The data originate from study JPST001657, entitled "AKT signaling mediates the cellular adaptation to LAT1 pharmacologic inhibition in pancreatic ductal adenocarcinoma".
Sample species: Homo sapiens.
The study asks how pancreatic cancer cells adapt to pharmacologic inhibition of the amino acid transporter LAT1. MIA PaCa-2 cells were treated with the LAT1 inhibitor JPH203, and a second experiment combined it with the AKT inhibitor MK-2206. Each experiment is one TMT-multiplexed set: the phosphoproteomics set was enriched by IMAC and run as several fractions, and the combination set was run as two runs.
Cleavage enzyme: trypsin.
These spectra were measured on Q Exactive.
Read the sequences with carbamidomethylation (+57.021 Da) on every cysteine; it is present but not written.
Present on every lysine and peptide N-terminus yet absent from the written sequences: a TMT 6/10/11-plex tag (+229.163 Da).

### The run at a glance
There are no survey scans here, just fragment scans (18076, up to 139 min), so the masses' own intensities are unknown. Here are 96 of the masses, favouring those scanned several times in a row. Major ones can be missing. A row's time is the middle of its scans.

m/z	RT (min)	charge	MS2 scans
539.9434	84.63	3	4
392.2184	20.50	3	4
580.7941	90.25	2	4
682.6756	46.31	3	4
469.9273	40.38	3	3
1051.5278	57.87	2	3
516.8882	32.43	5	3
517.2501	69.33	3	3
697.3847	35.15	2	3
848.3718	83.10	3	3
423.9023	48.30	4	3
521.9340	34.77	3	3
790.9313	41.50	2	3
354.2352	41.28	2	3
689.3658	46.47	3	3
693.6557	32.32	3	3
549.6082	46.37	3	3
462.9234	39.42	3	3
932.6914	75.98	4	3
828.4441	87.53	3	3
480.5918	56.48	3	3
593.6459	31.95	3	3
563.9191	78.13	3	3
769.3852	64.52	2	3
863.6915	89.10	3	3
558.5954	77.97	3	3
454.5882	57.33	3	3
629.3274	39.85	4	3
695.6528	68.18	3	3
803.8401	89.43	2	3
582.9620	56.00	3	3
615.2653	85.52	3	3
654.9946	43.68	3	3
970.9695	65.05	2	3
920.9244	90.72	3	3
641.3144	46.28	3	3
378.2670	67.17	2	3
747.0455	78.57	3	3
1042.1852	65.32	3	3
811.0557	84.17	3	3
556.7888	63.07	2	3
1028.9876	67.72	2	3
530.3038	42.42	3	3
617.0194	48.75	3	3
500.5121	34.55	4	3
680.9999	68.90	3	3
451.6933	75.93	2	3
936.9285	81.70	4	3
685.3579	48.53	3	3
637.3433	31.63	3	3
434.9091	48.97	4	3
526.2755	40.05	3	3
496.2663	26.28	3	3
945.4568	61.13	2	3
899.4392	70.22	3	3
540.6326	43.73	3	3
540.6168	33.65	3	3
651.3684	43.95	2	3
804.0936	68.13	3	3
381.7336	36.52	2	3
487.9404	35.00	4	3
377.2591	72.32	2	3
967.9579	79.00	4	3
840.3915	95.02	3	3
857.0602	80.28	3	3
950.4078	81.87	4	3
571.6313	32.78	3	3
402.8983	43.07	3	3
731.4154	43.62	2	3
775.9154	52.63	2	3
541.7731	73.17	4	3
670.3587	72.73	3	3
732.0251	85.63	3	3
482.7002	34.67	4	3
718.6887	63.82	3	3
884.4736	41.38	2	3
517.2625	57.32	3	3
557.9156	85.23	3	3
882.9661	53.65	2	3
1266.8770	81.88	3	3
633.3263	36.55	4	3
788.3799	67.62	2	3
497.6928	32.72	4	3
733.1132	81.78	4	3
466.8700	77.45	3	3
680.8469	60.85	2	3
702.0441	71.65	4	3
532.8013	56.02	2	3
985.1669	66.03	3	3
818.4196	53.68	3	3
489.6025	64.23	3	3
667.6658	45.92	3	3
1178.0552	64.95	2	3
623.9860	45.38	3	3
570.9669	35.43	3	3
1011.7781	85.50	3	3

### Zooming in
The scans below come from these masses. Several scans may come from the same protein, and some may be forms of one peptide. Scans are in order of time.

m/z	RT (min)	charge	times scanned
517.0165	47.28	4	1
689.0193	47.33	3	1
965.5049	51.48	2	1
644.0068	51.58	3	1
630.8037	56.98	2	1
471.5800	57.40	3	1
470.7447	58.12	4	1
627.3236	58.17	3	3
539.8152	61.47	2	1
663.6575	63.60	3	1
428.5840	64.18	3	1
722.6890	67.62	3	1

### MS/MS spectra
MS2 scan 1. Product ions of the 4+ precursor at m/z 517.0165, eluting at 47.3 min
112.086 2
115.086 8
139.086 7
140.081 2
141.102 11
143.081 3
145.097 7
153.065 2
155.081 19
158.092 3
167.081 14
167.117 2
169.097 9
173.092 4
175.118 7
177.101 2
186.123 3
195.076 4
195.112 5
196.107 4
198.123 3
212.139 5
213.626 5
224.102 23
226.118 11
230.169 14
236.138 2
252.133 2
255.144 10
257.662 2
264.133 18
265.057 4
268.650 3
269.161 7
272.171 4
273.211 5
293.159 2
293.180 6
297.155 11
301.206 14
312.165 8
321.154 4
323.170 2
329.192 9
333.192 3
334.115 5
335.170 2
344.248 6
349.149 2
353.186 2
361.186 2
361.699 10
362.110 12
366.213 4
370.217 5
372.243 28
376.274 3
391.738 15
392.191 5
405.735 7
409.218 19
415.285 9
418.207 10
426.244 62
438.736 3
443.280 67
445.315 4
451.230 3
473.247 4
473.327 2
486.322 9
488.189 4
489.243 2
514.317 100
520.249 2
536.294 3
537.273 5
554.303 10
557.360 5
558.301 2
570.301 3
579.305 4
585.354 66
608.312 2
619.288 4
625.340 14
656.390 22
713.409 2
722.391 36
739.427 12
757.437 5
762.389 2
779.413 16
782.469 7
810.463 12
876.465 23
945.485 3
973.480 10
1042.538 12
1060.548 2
What it could be:
1) AAAAAATAPPS[Phospho]PGPAQPGPR, probable, 95%
2) AAAAAAT[Phospho]APPSPGPAQPGPR, outside chance, 5%
Protein: Sterile alpha motif domain-containing protein 1 (SAMD1, Q6SPF0)
Peak labels for the first candidate: 175.12 is y_1 +R, 272.17 is y_2 +P, 329.19 is y_3 +G, 426.24 is y_4 +P, 213.63 is y_4++, 554.30 is y_5 +Q, 625.34 is y_6 +A, 722.39 is y_7 +P, 361.70 is y_7++, 779.41 is y_8 +G, 876.47 is y_9 +P, 438.74 is y_9++, 619.29 is y_12++ +PPS[Phospho], 301.21 is b_1 +A, 372.24 is b_2 +A, 443.28 is b_3 +A, 514.32 is b_4 +A, 585.35 is b_5 +A, 656.39 is b_6 +A, 757.44 is b_7 +T, 158.09 is y_1-NH3, 255.14 is y_2-NH3, 312.17 is y_3-NH3, 409.22 is y_4-NH3, 537.27 is y_5-NH3, 608.31 is y_6-NH3, 353.19 is y_7-NH3++, 762.39 is y_8-NH3, 945.49 is y_10-H3PO4, 473.25 is y_10-H3PO4++, 1042.54 is y_11-H3PO4, 570.30 is y_12-H3PO4++, 739.43 is b_7-H2O, 810.46 is b_8-H2O, 273.21 is a_1, 344.25 is a_2, 415.29 is a_3, 486.32 is a_4, 557.36 is a_5, 115.09 is int AA-CO, 141.10 is int AP-CO, 143.08 is int AA, 145.10 is int AT-CO, 155.08 is int PG, 167.12 is int PP-CO, 169.10 is int AP, 173.09 is int AT, 195.11 is int PP, 198.12 is int QP-CO, 226.12 is int QP, 252.13 is int PGP, 265.06 is int PS[Phospho], 297.16 is int PAQ, 323.17 is int PGPA, 362.11 is int PPS[Phospho], 451.23 is int PGPAQ, 112.09 is Imm-R-NH3, 230.17 is whole tag

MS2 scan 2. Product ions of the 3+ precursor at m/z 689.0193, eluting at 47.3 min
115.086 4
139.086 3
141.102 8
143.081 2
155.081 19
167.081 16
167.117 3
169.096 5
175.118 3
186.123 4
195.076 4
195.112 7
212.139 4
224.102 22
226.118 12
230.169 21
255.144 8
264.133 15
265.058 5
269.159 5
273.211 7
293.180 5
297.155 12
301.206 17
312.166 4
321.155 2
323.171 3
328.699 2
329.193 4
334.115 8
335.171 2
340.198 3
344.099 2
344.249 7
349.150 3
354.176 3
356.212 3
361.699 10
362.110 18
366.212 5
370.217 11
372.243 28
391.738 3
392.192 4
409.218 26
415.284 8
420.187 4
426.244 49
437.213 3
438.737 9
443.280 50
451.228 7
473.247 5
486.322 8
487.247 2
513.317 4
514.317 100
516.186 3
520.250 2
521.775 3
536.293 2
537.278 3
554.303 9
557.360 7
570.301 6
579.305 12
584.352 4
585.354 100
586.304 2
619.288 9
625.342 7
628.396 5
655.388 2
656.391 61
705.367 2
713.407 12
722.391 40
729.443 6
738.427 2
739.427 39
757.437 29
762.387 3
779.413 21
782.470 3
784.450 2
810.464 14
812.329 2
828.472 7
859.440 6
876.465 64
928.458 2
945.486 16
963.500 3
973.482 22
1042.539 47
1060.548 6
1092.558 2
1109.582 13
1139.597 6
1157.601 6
The same neutral mass as scan 1, in a different charge state and at about the same time. Shared peaks include that scan's y_5, y_6, y_7, y_7++, y_8, y_9, y_9++ and y_12++.
What it could be:
1) AAAAAATAPPS[Phospho]PGPAQPGPR, secure, 99%
Protein: Sterile alpha motif domain-containing protein 1 (SAMD1, Q6SPF0)
Peak labels: 175.12 is y_1 +R, 329.19 is y_3 +GP, 426.24 is y_4 +P, 554.30 is y_5 +Q, 625.34 is y_6 +A, 722.39 is y_7 +P, 361.70 is y_7++, 779.41 is y_8 +G, 876.47 is y_9 +P, 438.74 is y_9++, 619.29 is y_12++ +PPS[Phospho], 301.21 is b_1 +A, 372.24 is b_2 +A, 443.28 is b_3 +A, 514.32 is b_4 +A, 585.35 is b_5 +A, 656.39 is b_6 +A, 757.44 is b_7 +T, 828.47 is b_8 +A, 255.14 is y_2-NH3, 312.17 is y_3-NH3, 409.22 is y_4-NH3, 537.28 is y_5-NH3, 705.37 is y_7-NH3, 762.39 is y_8-NH3, 859.44 is y_9-NH3, 945.49 is y_10-H3PO4, 473.25 is y_10-H3PO4++, 1042.54 is y_11-H3PO4, 521.78 is y_11-H3PO4++, 1139.60 is y_12-H3PO4, 570.30 is y_12-H3PO4++, 739.43 is b_7-H2O, 810.46 is b_8-H2O, 273.21 is a_1, 344.25 is a_2, 415.28 is a_3, 486.32 is a_4, 557.36 is a_5, 628.40 is a_6, 729.44 is a_7, 115.09 is int AA-CO, 141.10 is int AP-CO, 143.08 is int AA, 155.08 is int PG, 167.12 is int PP-CO, 169.10 is int AP, 195.11 is int PP, 226.12 is int QP, 265.06 is int PS[Phospho], 297.16 is int PAQ, 323.17 is int PGPA, 344.10 is int PPS[Phospho]-H2O, 354.18 is int GPAQ, 362.11 is int PPS[Phospho], 451.23 is int PGPAQ, 516.19 is int PPS[Phospho]PG, 230.17 is whole tag

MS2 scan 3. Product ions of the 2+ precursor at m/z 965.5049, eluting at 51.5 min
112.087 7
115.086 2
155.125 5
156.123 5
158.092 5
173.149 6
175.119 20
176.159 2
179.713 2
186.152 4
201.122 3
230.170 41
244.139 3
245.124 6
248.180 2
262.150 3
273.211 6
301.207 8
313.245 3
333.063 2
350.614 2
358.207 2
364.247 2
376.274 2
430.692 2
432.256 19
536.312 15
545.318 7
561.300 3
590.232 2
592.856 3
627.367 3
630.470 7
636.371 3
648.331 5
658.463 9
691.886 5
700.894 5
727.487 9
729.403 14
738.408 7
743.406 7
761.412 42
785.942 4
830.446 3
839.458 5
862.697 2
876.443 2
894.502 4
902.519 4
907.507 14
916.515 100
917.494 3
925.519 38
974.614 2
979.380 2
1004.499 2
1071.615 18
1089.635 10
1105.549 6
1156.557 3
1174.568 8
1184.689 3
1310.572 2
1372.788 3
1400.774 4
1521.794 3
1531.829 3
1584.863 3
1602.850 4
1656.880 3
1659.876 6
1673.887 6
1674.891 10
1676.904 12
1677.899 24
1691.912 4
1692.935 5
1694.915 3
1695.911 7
What it could be:
1) AKS[Phospho]TQDLSEGISR, secure, 99%
Protein: A-kinase anchor protein 5 (AKAP5, P24588)
Peak labels: 175.12 is y_1 +R, 262.15 is y_2 +S, 432.26 is y_4 +GI, 561.30 is y_5 +E, 648.33 is y_6 +S, 761.41 is y_7 +L, 876.44 is y_8 +D, 1004.50 is y_9 +Q, 1105.55 is y_10 +T, 301.21 is b_1 +A, 658.46 is b_2 +K, 158.09 is y_1-NH3, 244.14 is y_2-H2O, 245.12 is y_2-NH3, 358.21 is y_3-NH3, 743.41 is y_7-H2O, 1174.57 is y_11-H3PO4, 1531.83 is y_12-H3PO4, 727.49 is b_3-H3PO4, 1071.62 is b_6-H3PO4, 536.31 is b_6-H3PO4++, 592.86 is b_7-H3PO4++, 636.37 is b_8-H3PO4++, 1400.77 is b_9-H3PO4, 700.89 is b_9-H3PO4++, 729.40 is b_10-H3PO4++, 785.94 is b_11-H3PO4++, 273.21 is a_1, 630.47 is a_2, 916.52 is prec-H3PO4++, 201.12 is int LS, 112.09 is Imm-R-NH3, 230.17 is whole tag

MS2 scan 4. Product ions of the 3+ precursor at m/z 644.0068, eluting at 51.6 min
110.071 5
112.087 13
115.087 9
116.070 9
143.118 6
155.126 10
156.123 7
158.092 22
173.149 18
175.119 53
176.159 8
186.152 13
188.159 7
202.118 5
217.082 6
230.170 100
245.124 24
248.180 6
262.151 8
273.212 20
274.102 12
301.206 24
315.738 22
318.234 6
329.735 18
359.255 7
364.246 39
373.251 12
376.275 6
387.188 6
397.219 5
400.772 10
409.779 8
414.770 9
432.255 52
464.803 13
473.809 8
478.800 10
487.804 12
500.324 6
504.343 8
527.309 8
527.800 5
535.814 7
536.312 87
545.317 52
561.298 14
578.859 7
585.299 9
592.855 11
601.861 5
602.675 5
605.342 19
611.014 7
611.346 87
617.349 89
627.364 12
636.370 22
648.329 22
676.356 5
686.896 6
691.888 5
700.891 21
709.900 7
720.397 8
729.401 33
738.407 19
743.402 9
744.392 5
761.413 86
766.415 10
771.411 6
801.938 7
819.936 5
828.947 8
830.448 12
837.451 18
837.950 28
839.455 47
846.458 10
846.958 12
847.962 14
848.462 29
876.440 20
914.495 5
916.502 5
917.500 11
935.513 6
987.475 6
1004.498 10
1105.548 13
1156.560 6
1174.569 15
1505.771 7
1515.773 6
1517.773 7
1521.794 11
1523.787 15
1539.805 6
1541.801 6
The same neutral mass as scan 3, at another charge and at about the same time. Recurring here: scan 3's y_2, y_4, y_5, y_6, y_7, y_8, y_9 and y_10.
What it could be:
1) AKS[Phospho]TQDLSEGISR, probable, 90%
2) AKST[Phospho]QDLSEGISR, outside chance, 5%
Protein: A-kinase anchor protein 5 (AKAP5, P24588)
Peak labels for the first candidate: 175.12 is y_1 +R, 262.15 is y_2 +S, 432.26 is y_4 +GI, 561.30 is y_5 +E, 648.33 is y_6 +S, 761.41 is y_7 +L, 876.44 is y_8 +D, 1004.50 is y_9 +Q, 1105.55 is y_10 +T, 301.21 is b_1 +A, 329.74 is b_2++ +K, 585.30 is b_6++, 158.09 is y_1-NH3, 245.12 is y_2-NH3, 743.40 is y_7-H2O, 744.39 is y_7-NH3, 987.48 is y_9-NH3, 1174.57 is y_11-H3PO4, 766.42 is y_12-H3PO4++, 364.25 is b_3-H3PO4++, 414.77 is b_4-H3PO4++, 478.80 is b_5-H3PO4++, 536.31 is b_6-H3PO4++, 592.86 is b_7-H3PO4++, 636.37 is b_8-H3PO4++, 676.36 is b_8-H2O++, 700.89 is b_9-H3PO4++, 729.40 is b_10-H3PO4++, 273.21 is a_1, 611.35 is prec-H3PO4+++, 217.08 is int SE, 274.10 is int SEG, 387.19 is int LSEG, 112.09 is Imm-R-NH3, 230.17 is whole tag

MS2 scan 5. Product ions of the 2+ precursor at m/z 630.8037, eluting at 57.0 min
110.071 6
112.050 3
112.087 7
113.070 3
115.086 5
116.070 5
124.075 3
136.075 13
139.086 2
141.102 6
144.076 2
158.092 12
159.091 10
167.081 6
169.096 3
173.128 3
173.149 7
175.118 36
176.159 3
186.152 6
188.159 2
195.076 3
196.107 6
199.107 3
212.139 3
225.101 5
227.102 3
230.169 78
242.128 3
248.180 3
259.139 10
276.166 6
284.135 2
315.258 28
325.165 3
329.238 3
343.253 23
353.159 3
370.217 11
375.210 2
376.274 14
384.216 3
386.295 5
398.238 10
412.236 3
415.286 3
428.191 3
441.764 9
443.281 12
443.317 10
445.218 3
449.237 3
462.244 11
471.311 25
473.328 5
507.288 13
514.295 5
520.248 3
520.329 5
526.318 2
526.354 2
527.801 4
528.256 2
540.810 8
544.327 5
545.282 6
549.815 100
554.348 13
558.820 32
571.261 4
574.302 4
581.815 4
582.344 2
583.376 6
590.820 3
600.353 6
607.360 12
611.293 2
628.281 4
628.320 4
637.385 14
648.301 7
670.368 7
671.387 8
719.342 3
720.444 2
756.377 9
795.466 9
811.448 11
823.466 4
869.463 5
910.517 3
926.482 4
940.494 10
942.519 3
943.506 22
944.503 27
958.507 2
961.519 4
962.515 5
What it could be:
1) IQM[Oxidation]T[Phospho]WTR, secure, 99%
Protein: Solute carrier family 12 member 4 (SLC12A4, Q9UP95)
Peak labels: 175.12 is y_1 +R, 276.17 is y_2 +T, 462.24 is y_3 +W, 343.25 is b_1 +I, 471.31 is b_2 +Q, 158.09 is y_1-NH3, 259.14 is y_2-NH3, 445.22 is y_3-NH3, 545.28 is y_4-H3PO4, 554.35 is b_3-CH4SO, 315.26 is a_1, 443.32 is a_2, 581.82 is prec-H3PO4++, 112.09 is Imm-R-NH3, 159.09 is Imm-W, 230.17 is whole tag

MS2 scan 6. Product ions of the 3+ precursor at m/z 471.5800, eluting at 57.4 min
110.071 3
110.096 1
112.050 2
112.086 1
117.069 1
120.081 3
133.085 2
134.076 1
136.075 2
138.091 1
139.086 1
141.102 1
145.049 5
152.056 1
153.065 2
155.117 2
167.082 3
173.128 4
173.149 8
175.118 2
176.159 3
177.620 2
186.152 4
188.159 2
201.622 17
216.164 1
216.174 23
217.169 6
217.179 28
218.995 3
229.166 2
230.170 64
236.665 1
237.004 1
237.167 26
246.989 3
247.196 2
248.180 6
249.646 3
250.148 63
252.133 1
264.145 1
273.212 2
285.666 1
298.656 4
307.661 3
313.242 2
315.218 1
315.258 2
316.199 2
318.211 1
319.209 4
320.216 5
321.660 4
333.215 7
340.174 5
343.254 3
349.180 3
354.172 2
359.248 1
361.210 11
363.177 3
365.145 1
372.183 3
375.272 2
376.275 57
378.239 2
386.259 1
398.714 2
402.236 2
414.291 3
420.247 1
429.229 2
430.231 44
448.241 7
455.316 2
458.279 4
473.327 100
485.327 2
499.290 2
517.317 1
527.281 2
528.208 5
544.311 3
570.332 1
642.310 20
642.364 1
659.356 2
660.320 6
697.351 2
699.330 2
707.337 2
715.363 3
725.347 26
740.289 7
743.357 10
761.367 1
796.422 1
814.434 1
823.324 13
What it could be:
1) MS[Phospho]PDTVPK, secure, 99%
Protein: Centrosome-associated protein ALMS1 (ALMS1, Q8TCU4)
Peak labels: 376.28 is y_1 +K, 473.33 is y_2 +P, 237.17 is y_2++, 361.21 is b_1 +M, 528.21 is b_2 +S[Phospho], 740.29 is b_4 +PD, 359.25 is y_1-NH3, 455.32 is y_2-H2O, 430.23 is b_2-H3PO4, 527.28 is b_3-H3PO4, 642.31 is b_4-H3PO4, 743.36 is b_5-H3PO4, 823.32 is b_5-H2O, 333.22 is a_1, 230.17 is whole tag

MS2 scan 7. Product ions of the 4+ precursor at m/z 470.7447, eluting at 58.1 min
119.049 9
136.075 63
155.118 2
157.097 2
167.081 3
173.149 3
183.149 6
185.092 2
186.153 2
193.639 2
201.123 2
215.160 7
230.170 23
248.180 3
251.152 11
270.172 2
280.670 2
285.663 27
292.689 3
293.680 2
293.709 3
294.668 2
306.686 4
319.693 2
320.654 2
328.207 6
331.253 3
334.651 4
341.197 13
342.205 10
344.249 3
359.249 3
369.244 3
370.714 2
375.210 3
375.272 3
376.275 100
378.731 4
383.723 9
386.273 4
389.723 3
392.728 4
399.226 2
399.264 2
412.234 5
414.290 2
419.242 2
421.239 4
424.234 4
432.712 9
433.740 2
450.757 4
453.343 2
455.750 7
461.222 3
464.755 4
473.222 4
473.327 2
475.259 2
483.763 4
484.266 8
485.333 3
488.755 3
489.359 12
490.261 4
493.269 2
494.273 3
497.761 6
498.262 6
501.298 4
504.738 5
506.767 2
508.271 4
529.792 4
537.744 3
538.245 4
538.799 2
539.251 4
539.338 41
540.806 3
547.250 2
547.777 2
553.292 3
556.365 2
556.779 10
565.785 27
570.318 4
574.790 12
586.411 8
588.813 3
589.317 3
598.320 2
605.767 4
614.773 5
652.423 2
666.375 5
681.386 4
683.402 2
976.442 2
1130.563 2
What it could be:
1) RDS[Phospho]LTGSSDLYK, secure, 99%
Protein: Pumilio homolog 1 (PUM1, Q14671)
Peak labels: 376.28 is y_1 +K, 539.34 is y_2 +Y, 270.17 is y_2++, 652.42 is y_3 +L, 386.27 is b_1 +R, 193.64 is b_1++, 501.30 is b_2 +D, 251.15 is b_2++, 334.65 is b_3++ +S[Phospho], 614.77 is b_9++, 359.25 is y_1-NH3, 598.32 is y_9-NH3++, 484.27 is b_2-NH3, 570.32 is b_3-H3PO4, 285.66 is b_3-H3PO4++, 683.40 is b_4-H3PO4, 342.21 is b_4-H3PO4++, 392.73 is b_5-H3PO4++, 432.71 is b_5-H2O++, 421.24 is b_6-H3PO4++, 461.22 is b_6-H2O++, 464.76 is b_7-H3PO4++, 504.74 is b_7-H2O++, 508.27 is b_8-H3PO4++, 1130.56 is b_9-H3PO4, 565.79 is b_9-H3PO4++, 605.77 is b_9-H2O++, 136.08 is Imm-Y, 230.17 is whole tag

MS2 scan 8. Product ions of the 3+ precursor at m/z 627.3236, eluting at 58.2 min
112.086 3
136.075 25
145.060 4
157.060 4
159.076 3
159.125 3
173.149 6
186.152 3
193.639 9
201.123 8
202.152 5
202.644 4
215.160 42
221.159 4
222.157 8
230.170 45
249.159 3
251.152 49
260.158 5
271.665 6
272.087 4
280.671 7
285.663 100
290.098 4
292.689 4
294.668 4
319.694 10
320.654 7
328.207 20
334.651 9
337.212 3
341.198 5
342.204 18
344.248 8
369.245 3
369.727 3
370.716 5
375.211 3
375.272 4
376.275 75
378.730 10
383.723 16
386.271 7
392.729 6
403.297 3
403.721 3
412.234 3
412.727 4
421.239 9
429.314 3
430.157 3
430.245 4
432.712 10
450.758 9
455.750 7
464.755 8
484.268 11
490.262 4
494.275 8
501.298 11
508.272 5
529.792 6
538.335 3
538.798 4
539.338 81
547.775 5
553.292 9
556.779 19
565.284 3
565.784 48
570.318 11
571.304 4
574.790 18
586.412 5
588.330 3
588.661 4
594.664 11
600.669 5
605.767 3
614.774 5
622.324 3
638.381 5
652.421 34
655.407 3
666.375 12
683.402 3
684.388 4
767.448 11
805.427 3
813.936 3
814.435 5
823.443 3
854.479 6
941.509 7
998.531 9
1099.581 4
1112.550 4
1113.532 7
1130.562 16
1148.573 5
The same neutral mass as scan 7, in a different charge state and at about the same time. The peaks in common include scan 7's b_1++, b_2, b_2++, b_3++, b_9++, y_1, y_2 and y_3.
What it could be:
1) RDS[Phospho]LTGSSDLYK, probable, 95%
2) RDSLT[Phospho]GSSDLYK, outside chance, 5%
Protein: Pumilio homolog 1 (PUM1, Q14671)
Peak labels for the first candidate: 376.28 is y_1 +K, 539.34 is y_2 +Y, 652.42 is y_3 +L, 767.45 is y_4 +D, 854.48 is y_5 +S, 941.51 is y_6 +S, 998.53 is y_7 +G, 1099.58 is y_8 +T, 386.27 is b_1 +R, 193.64 is b_1++, 501.30 is b_2 +D, 251.15 is b_2++, 334.65 is b_3++ +S[Phospho], 614.77 is b_9++, 484.27 is b_2-NH3, 570.32 is b_3-H3PO4, 285.66 is b_3-H3PO4++, 683.40 is b_4-H3PO4, 342.20 is b_4-H3PO4++, 392.73 is b_5-H3PO4++, 432.71 is b_5-H2O++, 421.24 is b_6-H3PO4++, 464.76 is b_7-H3PO4++, 508.27 is b_8-H3PO4++, 1130.56 is b_9-H3PO4, 565.78 is b_9-H3PO4++, 605.77 is b_9-H2O++, 622.32 is b_10-H3PO4++, 594.66 is prec-H3PO4+++, 145.06 is int GS, 159.08 is int TG, 272.09 is int SSD-H2O, 290.10 is int SSD, 112.09 is Imm-R-NH3, 136.08 is Imm-Y, 230.17 is whole tag

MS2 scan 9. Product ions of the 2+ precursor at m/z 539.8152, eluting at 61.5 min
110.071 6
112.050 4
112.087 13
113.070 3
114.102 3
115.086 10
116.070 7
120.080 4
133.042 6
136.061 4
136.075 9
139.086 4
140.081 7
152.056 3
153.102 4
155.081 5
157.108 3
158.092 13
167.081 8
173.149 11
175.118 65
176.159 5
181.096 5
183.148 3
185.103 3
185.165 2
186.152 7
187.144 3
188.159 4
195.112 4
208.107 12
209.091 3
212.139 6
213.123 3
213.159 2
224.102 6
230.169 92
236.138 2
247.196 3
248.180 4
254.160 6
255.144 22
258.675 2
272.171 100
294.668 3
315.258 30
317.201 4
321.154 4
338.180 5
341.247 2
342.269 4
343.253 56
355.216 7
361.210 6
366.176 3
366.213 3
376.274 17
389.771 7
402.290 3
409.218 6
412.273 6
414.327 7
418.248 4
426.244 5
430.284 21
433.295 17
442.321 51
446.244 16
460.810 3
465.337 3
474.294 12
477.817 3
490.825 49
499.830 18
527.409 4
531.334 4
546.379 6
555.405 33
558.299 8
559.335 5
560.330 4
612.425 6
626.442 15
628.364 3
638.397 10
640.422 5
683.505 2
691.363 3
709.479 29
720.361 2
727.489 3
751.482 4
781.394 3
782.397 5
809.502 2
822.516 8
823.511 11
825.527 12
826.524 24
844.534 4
What it could be:
1) IVLAT[Phospho]PR, secure, 99%
Protein: Mis18-binding protein 1 (MIS18BP1, Q6P0N0)
Peak labels: 175.12 is y_1 +R, 272.17 is y_2 +P, 343.25 is b_1 +I, 442.32 is b_2 +V, 555.41 is b_3 +L, 626.44 is b_4 +A, 157.11 is y_1-H2O, 158.09 is y_1-NH3, 254.16 is y_2-H2O, 255.14 is y_2-NH3, 426.24 is y_4-H3PO4, 638.40 is y_6-H3PO4, 709.48 is b_5-H3PO4, 315.26 is a_1, 414.33 is a_2, 527.41 is a_3, 490.83 is prec-H3PO4++, 185.17 is int VL-CO, 213.16 is int VL, 112.09 is Imm-R-NH3, 230.17 is whole tag

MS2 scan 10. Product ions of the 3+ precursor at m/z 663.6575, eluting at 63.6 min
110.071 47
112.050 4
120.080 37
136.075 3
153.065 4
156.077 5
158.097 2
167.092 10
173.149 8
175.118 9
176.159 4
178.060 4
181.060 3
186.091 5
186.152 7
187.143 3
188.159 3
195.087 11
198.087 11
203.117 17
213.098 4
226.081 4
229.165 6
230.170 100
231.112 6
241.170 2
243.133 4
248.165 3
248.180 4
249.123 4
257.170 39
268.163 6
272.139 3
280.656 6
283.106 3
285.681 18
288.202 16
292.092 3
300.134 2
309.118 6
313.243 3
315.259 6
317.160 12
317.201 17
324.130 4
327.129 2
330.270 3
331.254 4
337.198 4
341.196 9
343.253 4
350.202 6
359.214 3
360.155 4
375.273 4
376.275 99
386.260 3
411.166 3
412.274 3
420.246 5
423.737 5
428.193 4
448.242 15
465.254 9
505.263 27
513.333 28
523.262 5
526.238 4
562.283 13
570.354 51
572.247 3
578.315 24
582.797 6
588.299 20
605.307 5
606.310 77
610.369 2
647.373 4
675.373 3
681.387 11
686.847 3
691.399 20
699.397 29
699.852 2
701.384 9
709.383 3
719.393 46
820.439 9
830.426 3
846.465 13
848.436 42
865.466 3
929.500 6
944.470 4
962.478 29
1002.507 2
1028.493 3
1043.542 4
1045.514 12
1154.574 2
What it could be:
1) SMGTLENT[Phospho]FEGHK, secure, 99%
Protein: Mis18-binding protein 1 (MIS18BP1, Q6P0N0)
Peak labels: 376.28 is y_1 +K, 513.33 is y_2 +H, 257.17 is y_2++, 570.35 is y_3 +G, 285.68 is y_3++, 699.40 is y_4 +E, 350.20 is y_4++, 846.47 is y_5 +F, 423.74 is y_5++, 317.20 is b_1 +S, 448.24 is b_2 +M, 505.26 is b_3 +G, 606.31 is b_4 +T, 719.39 is b_5 +L, 848.44 is b_6 +E, 962.48 is b_7 +N, 681.39 is y_4-H2O, 341.20 is y_4-H2O++, 929.50 is y_6-H3PO4, 465.25 is y_6-H3PO4++, 1043.54 is y_7-H3PO4, 588.30 is b_4-H2O, 701.38 is b_5-H2O, 830.43 is b_6-H2O, 944.47 is b_7-H2O, 1045.51 is b_8-H3PO4, 420.25 is a_2, 578.32 is a_4, 691.40 is a_5, 820.44 is a_6, 167.09 is int GH-CO, 195.09 is int GH, 243.13 is int LE, 324.13 is int EGH, 110.07 is Imm-H, 120.08 is Imm-F, 230.17 is whole tag

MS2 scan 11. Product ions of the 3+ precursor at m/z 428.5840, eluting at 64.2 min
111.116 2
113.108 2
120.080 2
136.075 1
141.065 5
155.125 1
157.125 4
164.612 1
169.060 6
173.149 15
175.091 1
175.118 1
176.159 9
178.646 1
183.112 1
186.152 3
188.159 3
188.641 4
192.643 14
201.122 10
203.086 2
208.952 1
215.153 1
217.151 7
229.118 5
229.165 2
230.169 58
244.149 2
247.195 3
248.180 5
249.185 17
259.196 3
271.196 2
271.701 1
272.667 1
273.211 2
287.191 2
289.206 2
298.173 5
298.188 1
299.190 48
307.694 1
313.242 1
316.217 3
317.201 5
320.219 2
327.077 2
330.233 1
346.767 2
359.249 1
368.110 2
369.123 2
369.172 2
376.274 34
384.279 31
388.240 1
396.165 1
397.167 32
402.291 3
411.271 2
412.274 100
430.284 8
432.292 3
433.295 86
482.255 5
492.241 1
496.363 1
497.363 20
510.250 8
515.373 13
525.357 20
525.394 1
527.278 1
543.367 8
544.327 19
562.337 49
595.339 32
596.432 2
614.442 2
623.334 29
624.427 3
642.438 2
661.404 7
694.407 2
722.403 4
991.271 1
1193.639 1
What it could be:
1) S[Phospho]LIVEGK, uncertain, 55%
2) S[Phospho]ILVEGK, uncertain, 40%
Protein: Protein DEK (DEK, P35659) (or a close relative)
Peak labels for the first candidate: 376.27 is y_1 +K, 188.64 is y_1++, 433.30 is y_2 +G, 217.15 is y_2++, 562.34 is y_3 +E, 661.40 is y_4 +V, 397.17 is b_1 +S[Phospho], 510.25 is b_2 +L, 623.33 is b_3 +I, 722.40 is b_4 +V, 359.25 is y_1-NH3, 544.33 is y_3-H2O, 272.67 is y_3-H2O++, 412.27 is b_2-H3PO4, 492.24 is b_2-H2O, 525.36 is b_3-H3PO4, 624.43 is b_4-H3PO4, 369.17 is a_1, 482.26 is a_2, 595.34 is a_3, 694.41 is a_4, 201.12 is int VE-CO, 229.12 is int VE, 230.17 is whole tag

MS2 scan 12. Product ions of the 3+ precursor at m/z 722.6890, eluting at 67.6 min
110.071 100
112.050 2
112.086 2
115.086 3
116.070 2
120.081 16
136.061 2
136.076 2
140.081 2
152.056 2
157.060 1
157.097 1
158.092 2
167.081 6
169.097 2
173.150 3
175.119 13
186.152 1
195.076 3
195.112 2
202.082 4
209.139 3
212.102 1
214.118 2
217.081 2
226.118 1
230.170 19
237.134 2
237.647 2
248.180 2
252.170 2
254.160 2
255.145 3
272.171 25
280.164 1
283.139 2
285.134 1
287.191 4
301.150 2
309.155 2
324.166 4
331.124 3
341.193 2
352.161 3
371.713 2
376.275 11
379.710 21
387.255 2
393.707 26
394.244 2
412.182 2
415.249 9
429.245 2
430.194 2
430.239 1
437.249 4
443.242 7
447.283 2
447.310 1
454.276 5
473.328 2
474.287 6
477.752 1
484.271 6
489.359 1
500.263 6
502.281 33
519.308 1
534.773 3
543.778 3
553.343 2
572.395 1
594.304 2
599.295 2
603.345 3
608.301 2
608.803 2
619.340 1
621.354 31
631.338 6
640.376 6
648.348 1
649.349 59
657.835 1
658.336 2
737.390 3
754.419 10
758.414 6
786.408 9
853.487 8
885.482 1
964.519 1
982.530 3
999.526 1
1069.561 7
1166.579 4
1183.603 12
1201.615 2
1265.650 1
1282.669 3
What it could be:
1) GQSFHVNSEVNSVLS[Phospho]PR, secure, 99%
Protein: Pumilio homolog 1 (PUM1, Q14671)
Peak labels: 175.12 is y_1 +R, 272.17 is y_2 +P, 287.19 is b_1 +G, 415.25 is b_2 +Q, 502.28 is b_3 +S, 649.35 is b_4 +F, 786.41 is b_5 +H, 393.71 is b_5++, 885.48 is b_6 +V, 443.24 is b_6++, 999.53 is b_7 +N, 500.26 is b_7++, 543.78 is b_8++ +S, 608.30 is b_9++ +E, 657.84 is b_10++ +V, 158.09 is y_1-NH3, 254.16 is y_2-H2O, 255.15 is y_2-NH3, 341.19 is y_3-H3PO4, 454.28 is y_4-H3PO4, 553.34 is y_5-H3PO4, 640.38 is y_6-H3PO4, 754.42 is y_7-H3PO4, 853.49 is y_8-H3PO4, 982.53 is y_9-H3PO4, 1069.56 is y_10-H3PO4, 1183.60 is y_11-H3PO4, 1282.67 is y_12-H3PO4, 484.27 is b_3-H2O, 631.34 is b_4-H2O, 534.77 is b_8-H2O++, 599.30 is b_9-H2O++, 387.26 is a_2, 474.29 is a_3, 621.35 is a_4, 758.41 is a_5, 202.08 is int NS, 209.14 is int HV-CO, 214.12 is int VN, 217.08 is int SE, 237.13 is int HV, 283.14 is int VNS-H2O, 285.13 is int FH, 301.15 is int VNS, 331.12 is int NSE, 430.19 is int VNSE, 110.07 is Imm-H, 112.09 is Imm-R-NH3, 120.08 is Imm-F, 230.17 is whole tag, 608.80 is b_9++ M+1, 658.34 is b_10++ M+1

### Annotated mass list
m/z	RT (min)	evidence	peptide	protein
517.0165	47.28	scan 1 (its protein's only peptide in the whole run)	AAAAAATAPPS[Phospho]PGPAQPGPR (site uncertain)	SAMD1 (rests on one peptide)
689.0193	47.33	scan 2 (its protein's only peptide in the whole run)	AAAAAATAPPS[Phospho]PGPAQPGPR	SAMD1 (rests on one peptide)
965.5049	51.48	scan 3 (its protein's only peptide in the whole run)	AKS[Phospho]TQDLSEGISR	AKAP5 (rests on one peptide)
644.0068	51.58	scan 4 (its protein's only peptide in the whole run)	AKS[Phospho]TQDLSEGISR (site uncertain)	AKAP5 (rests on one peptide)
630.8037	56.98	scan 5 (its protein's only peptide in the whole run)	IQM[Oxidation]T[Phospho]WTR	SLC12A4 (rests on one peptide)
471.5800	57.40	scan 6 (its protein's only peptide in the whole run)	MS[Phospho]PDTVPK	ALMS1 (rests on one peptide)
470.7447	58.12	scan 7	RDS[Phospho]LTGSSDLYK	PUM1
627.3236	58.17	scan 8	RDS[Phospho]LTGSSDLYK (site uncertain)	PUM1
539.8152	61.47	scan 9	IVLAT[Phospho]PR	MIS18BP1
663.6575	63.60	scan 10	SMGTLENT[Phospho]FEGHK	MIS18BP1
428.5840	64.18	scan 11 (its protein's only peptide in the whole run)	S[Phospho]LIVEGK (I or L uncertain)	DEK (or a close relative) (rests on one peptide)
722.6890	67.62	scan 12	GQSFHVNSEVNSVLS[Phospho]PR	PUM1

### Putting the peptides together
- Scans 7, 8 and 12: 2 peptides of Pumilio homolog 1 (PUM1, Q14671). These scans cover residues 195-211 and 707-718 of its 1186 residues.
- Scans 9 and 10: 2 peptides of Mis18-binding protein 1 (MIS18BP1, Q6P0N0). These scans cover residues 342-348 and 695-707 of its 1132 residues.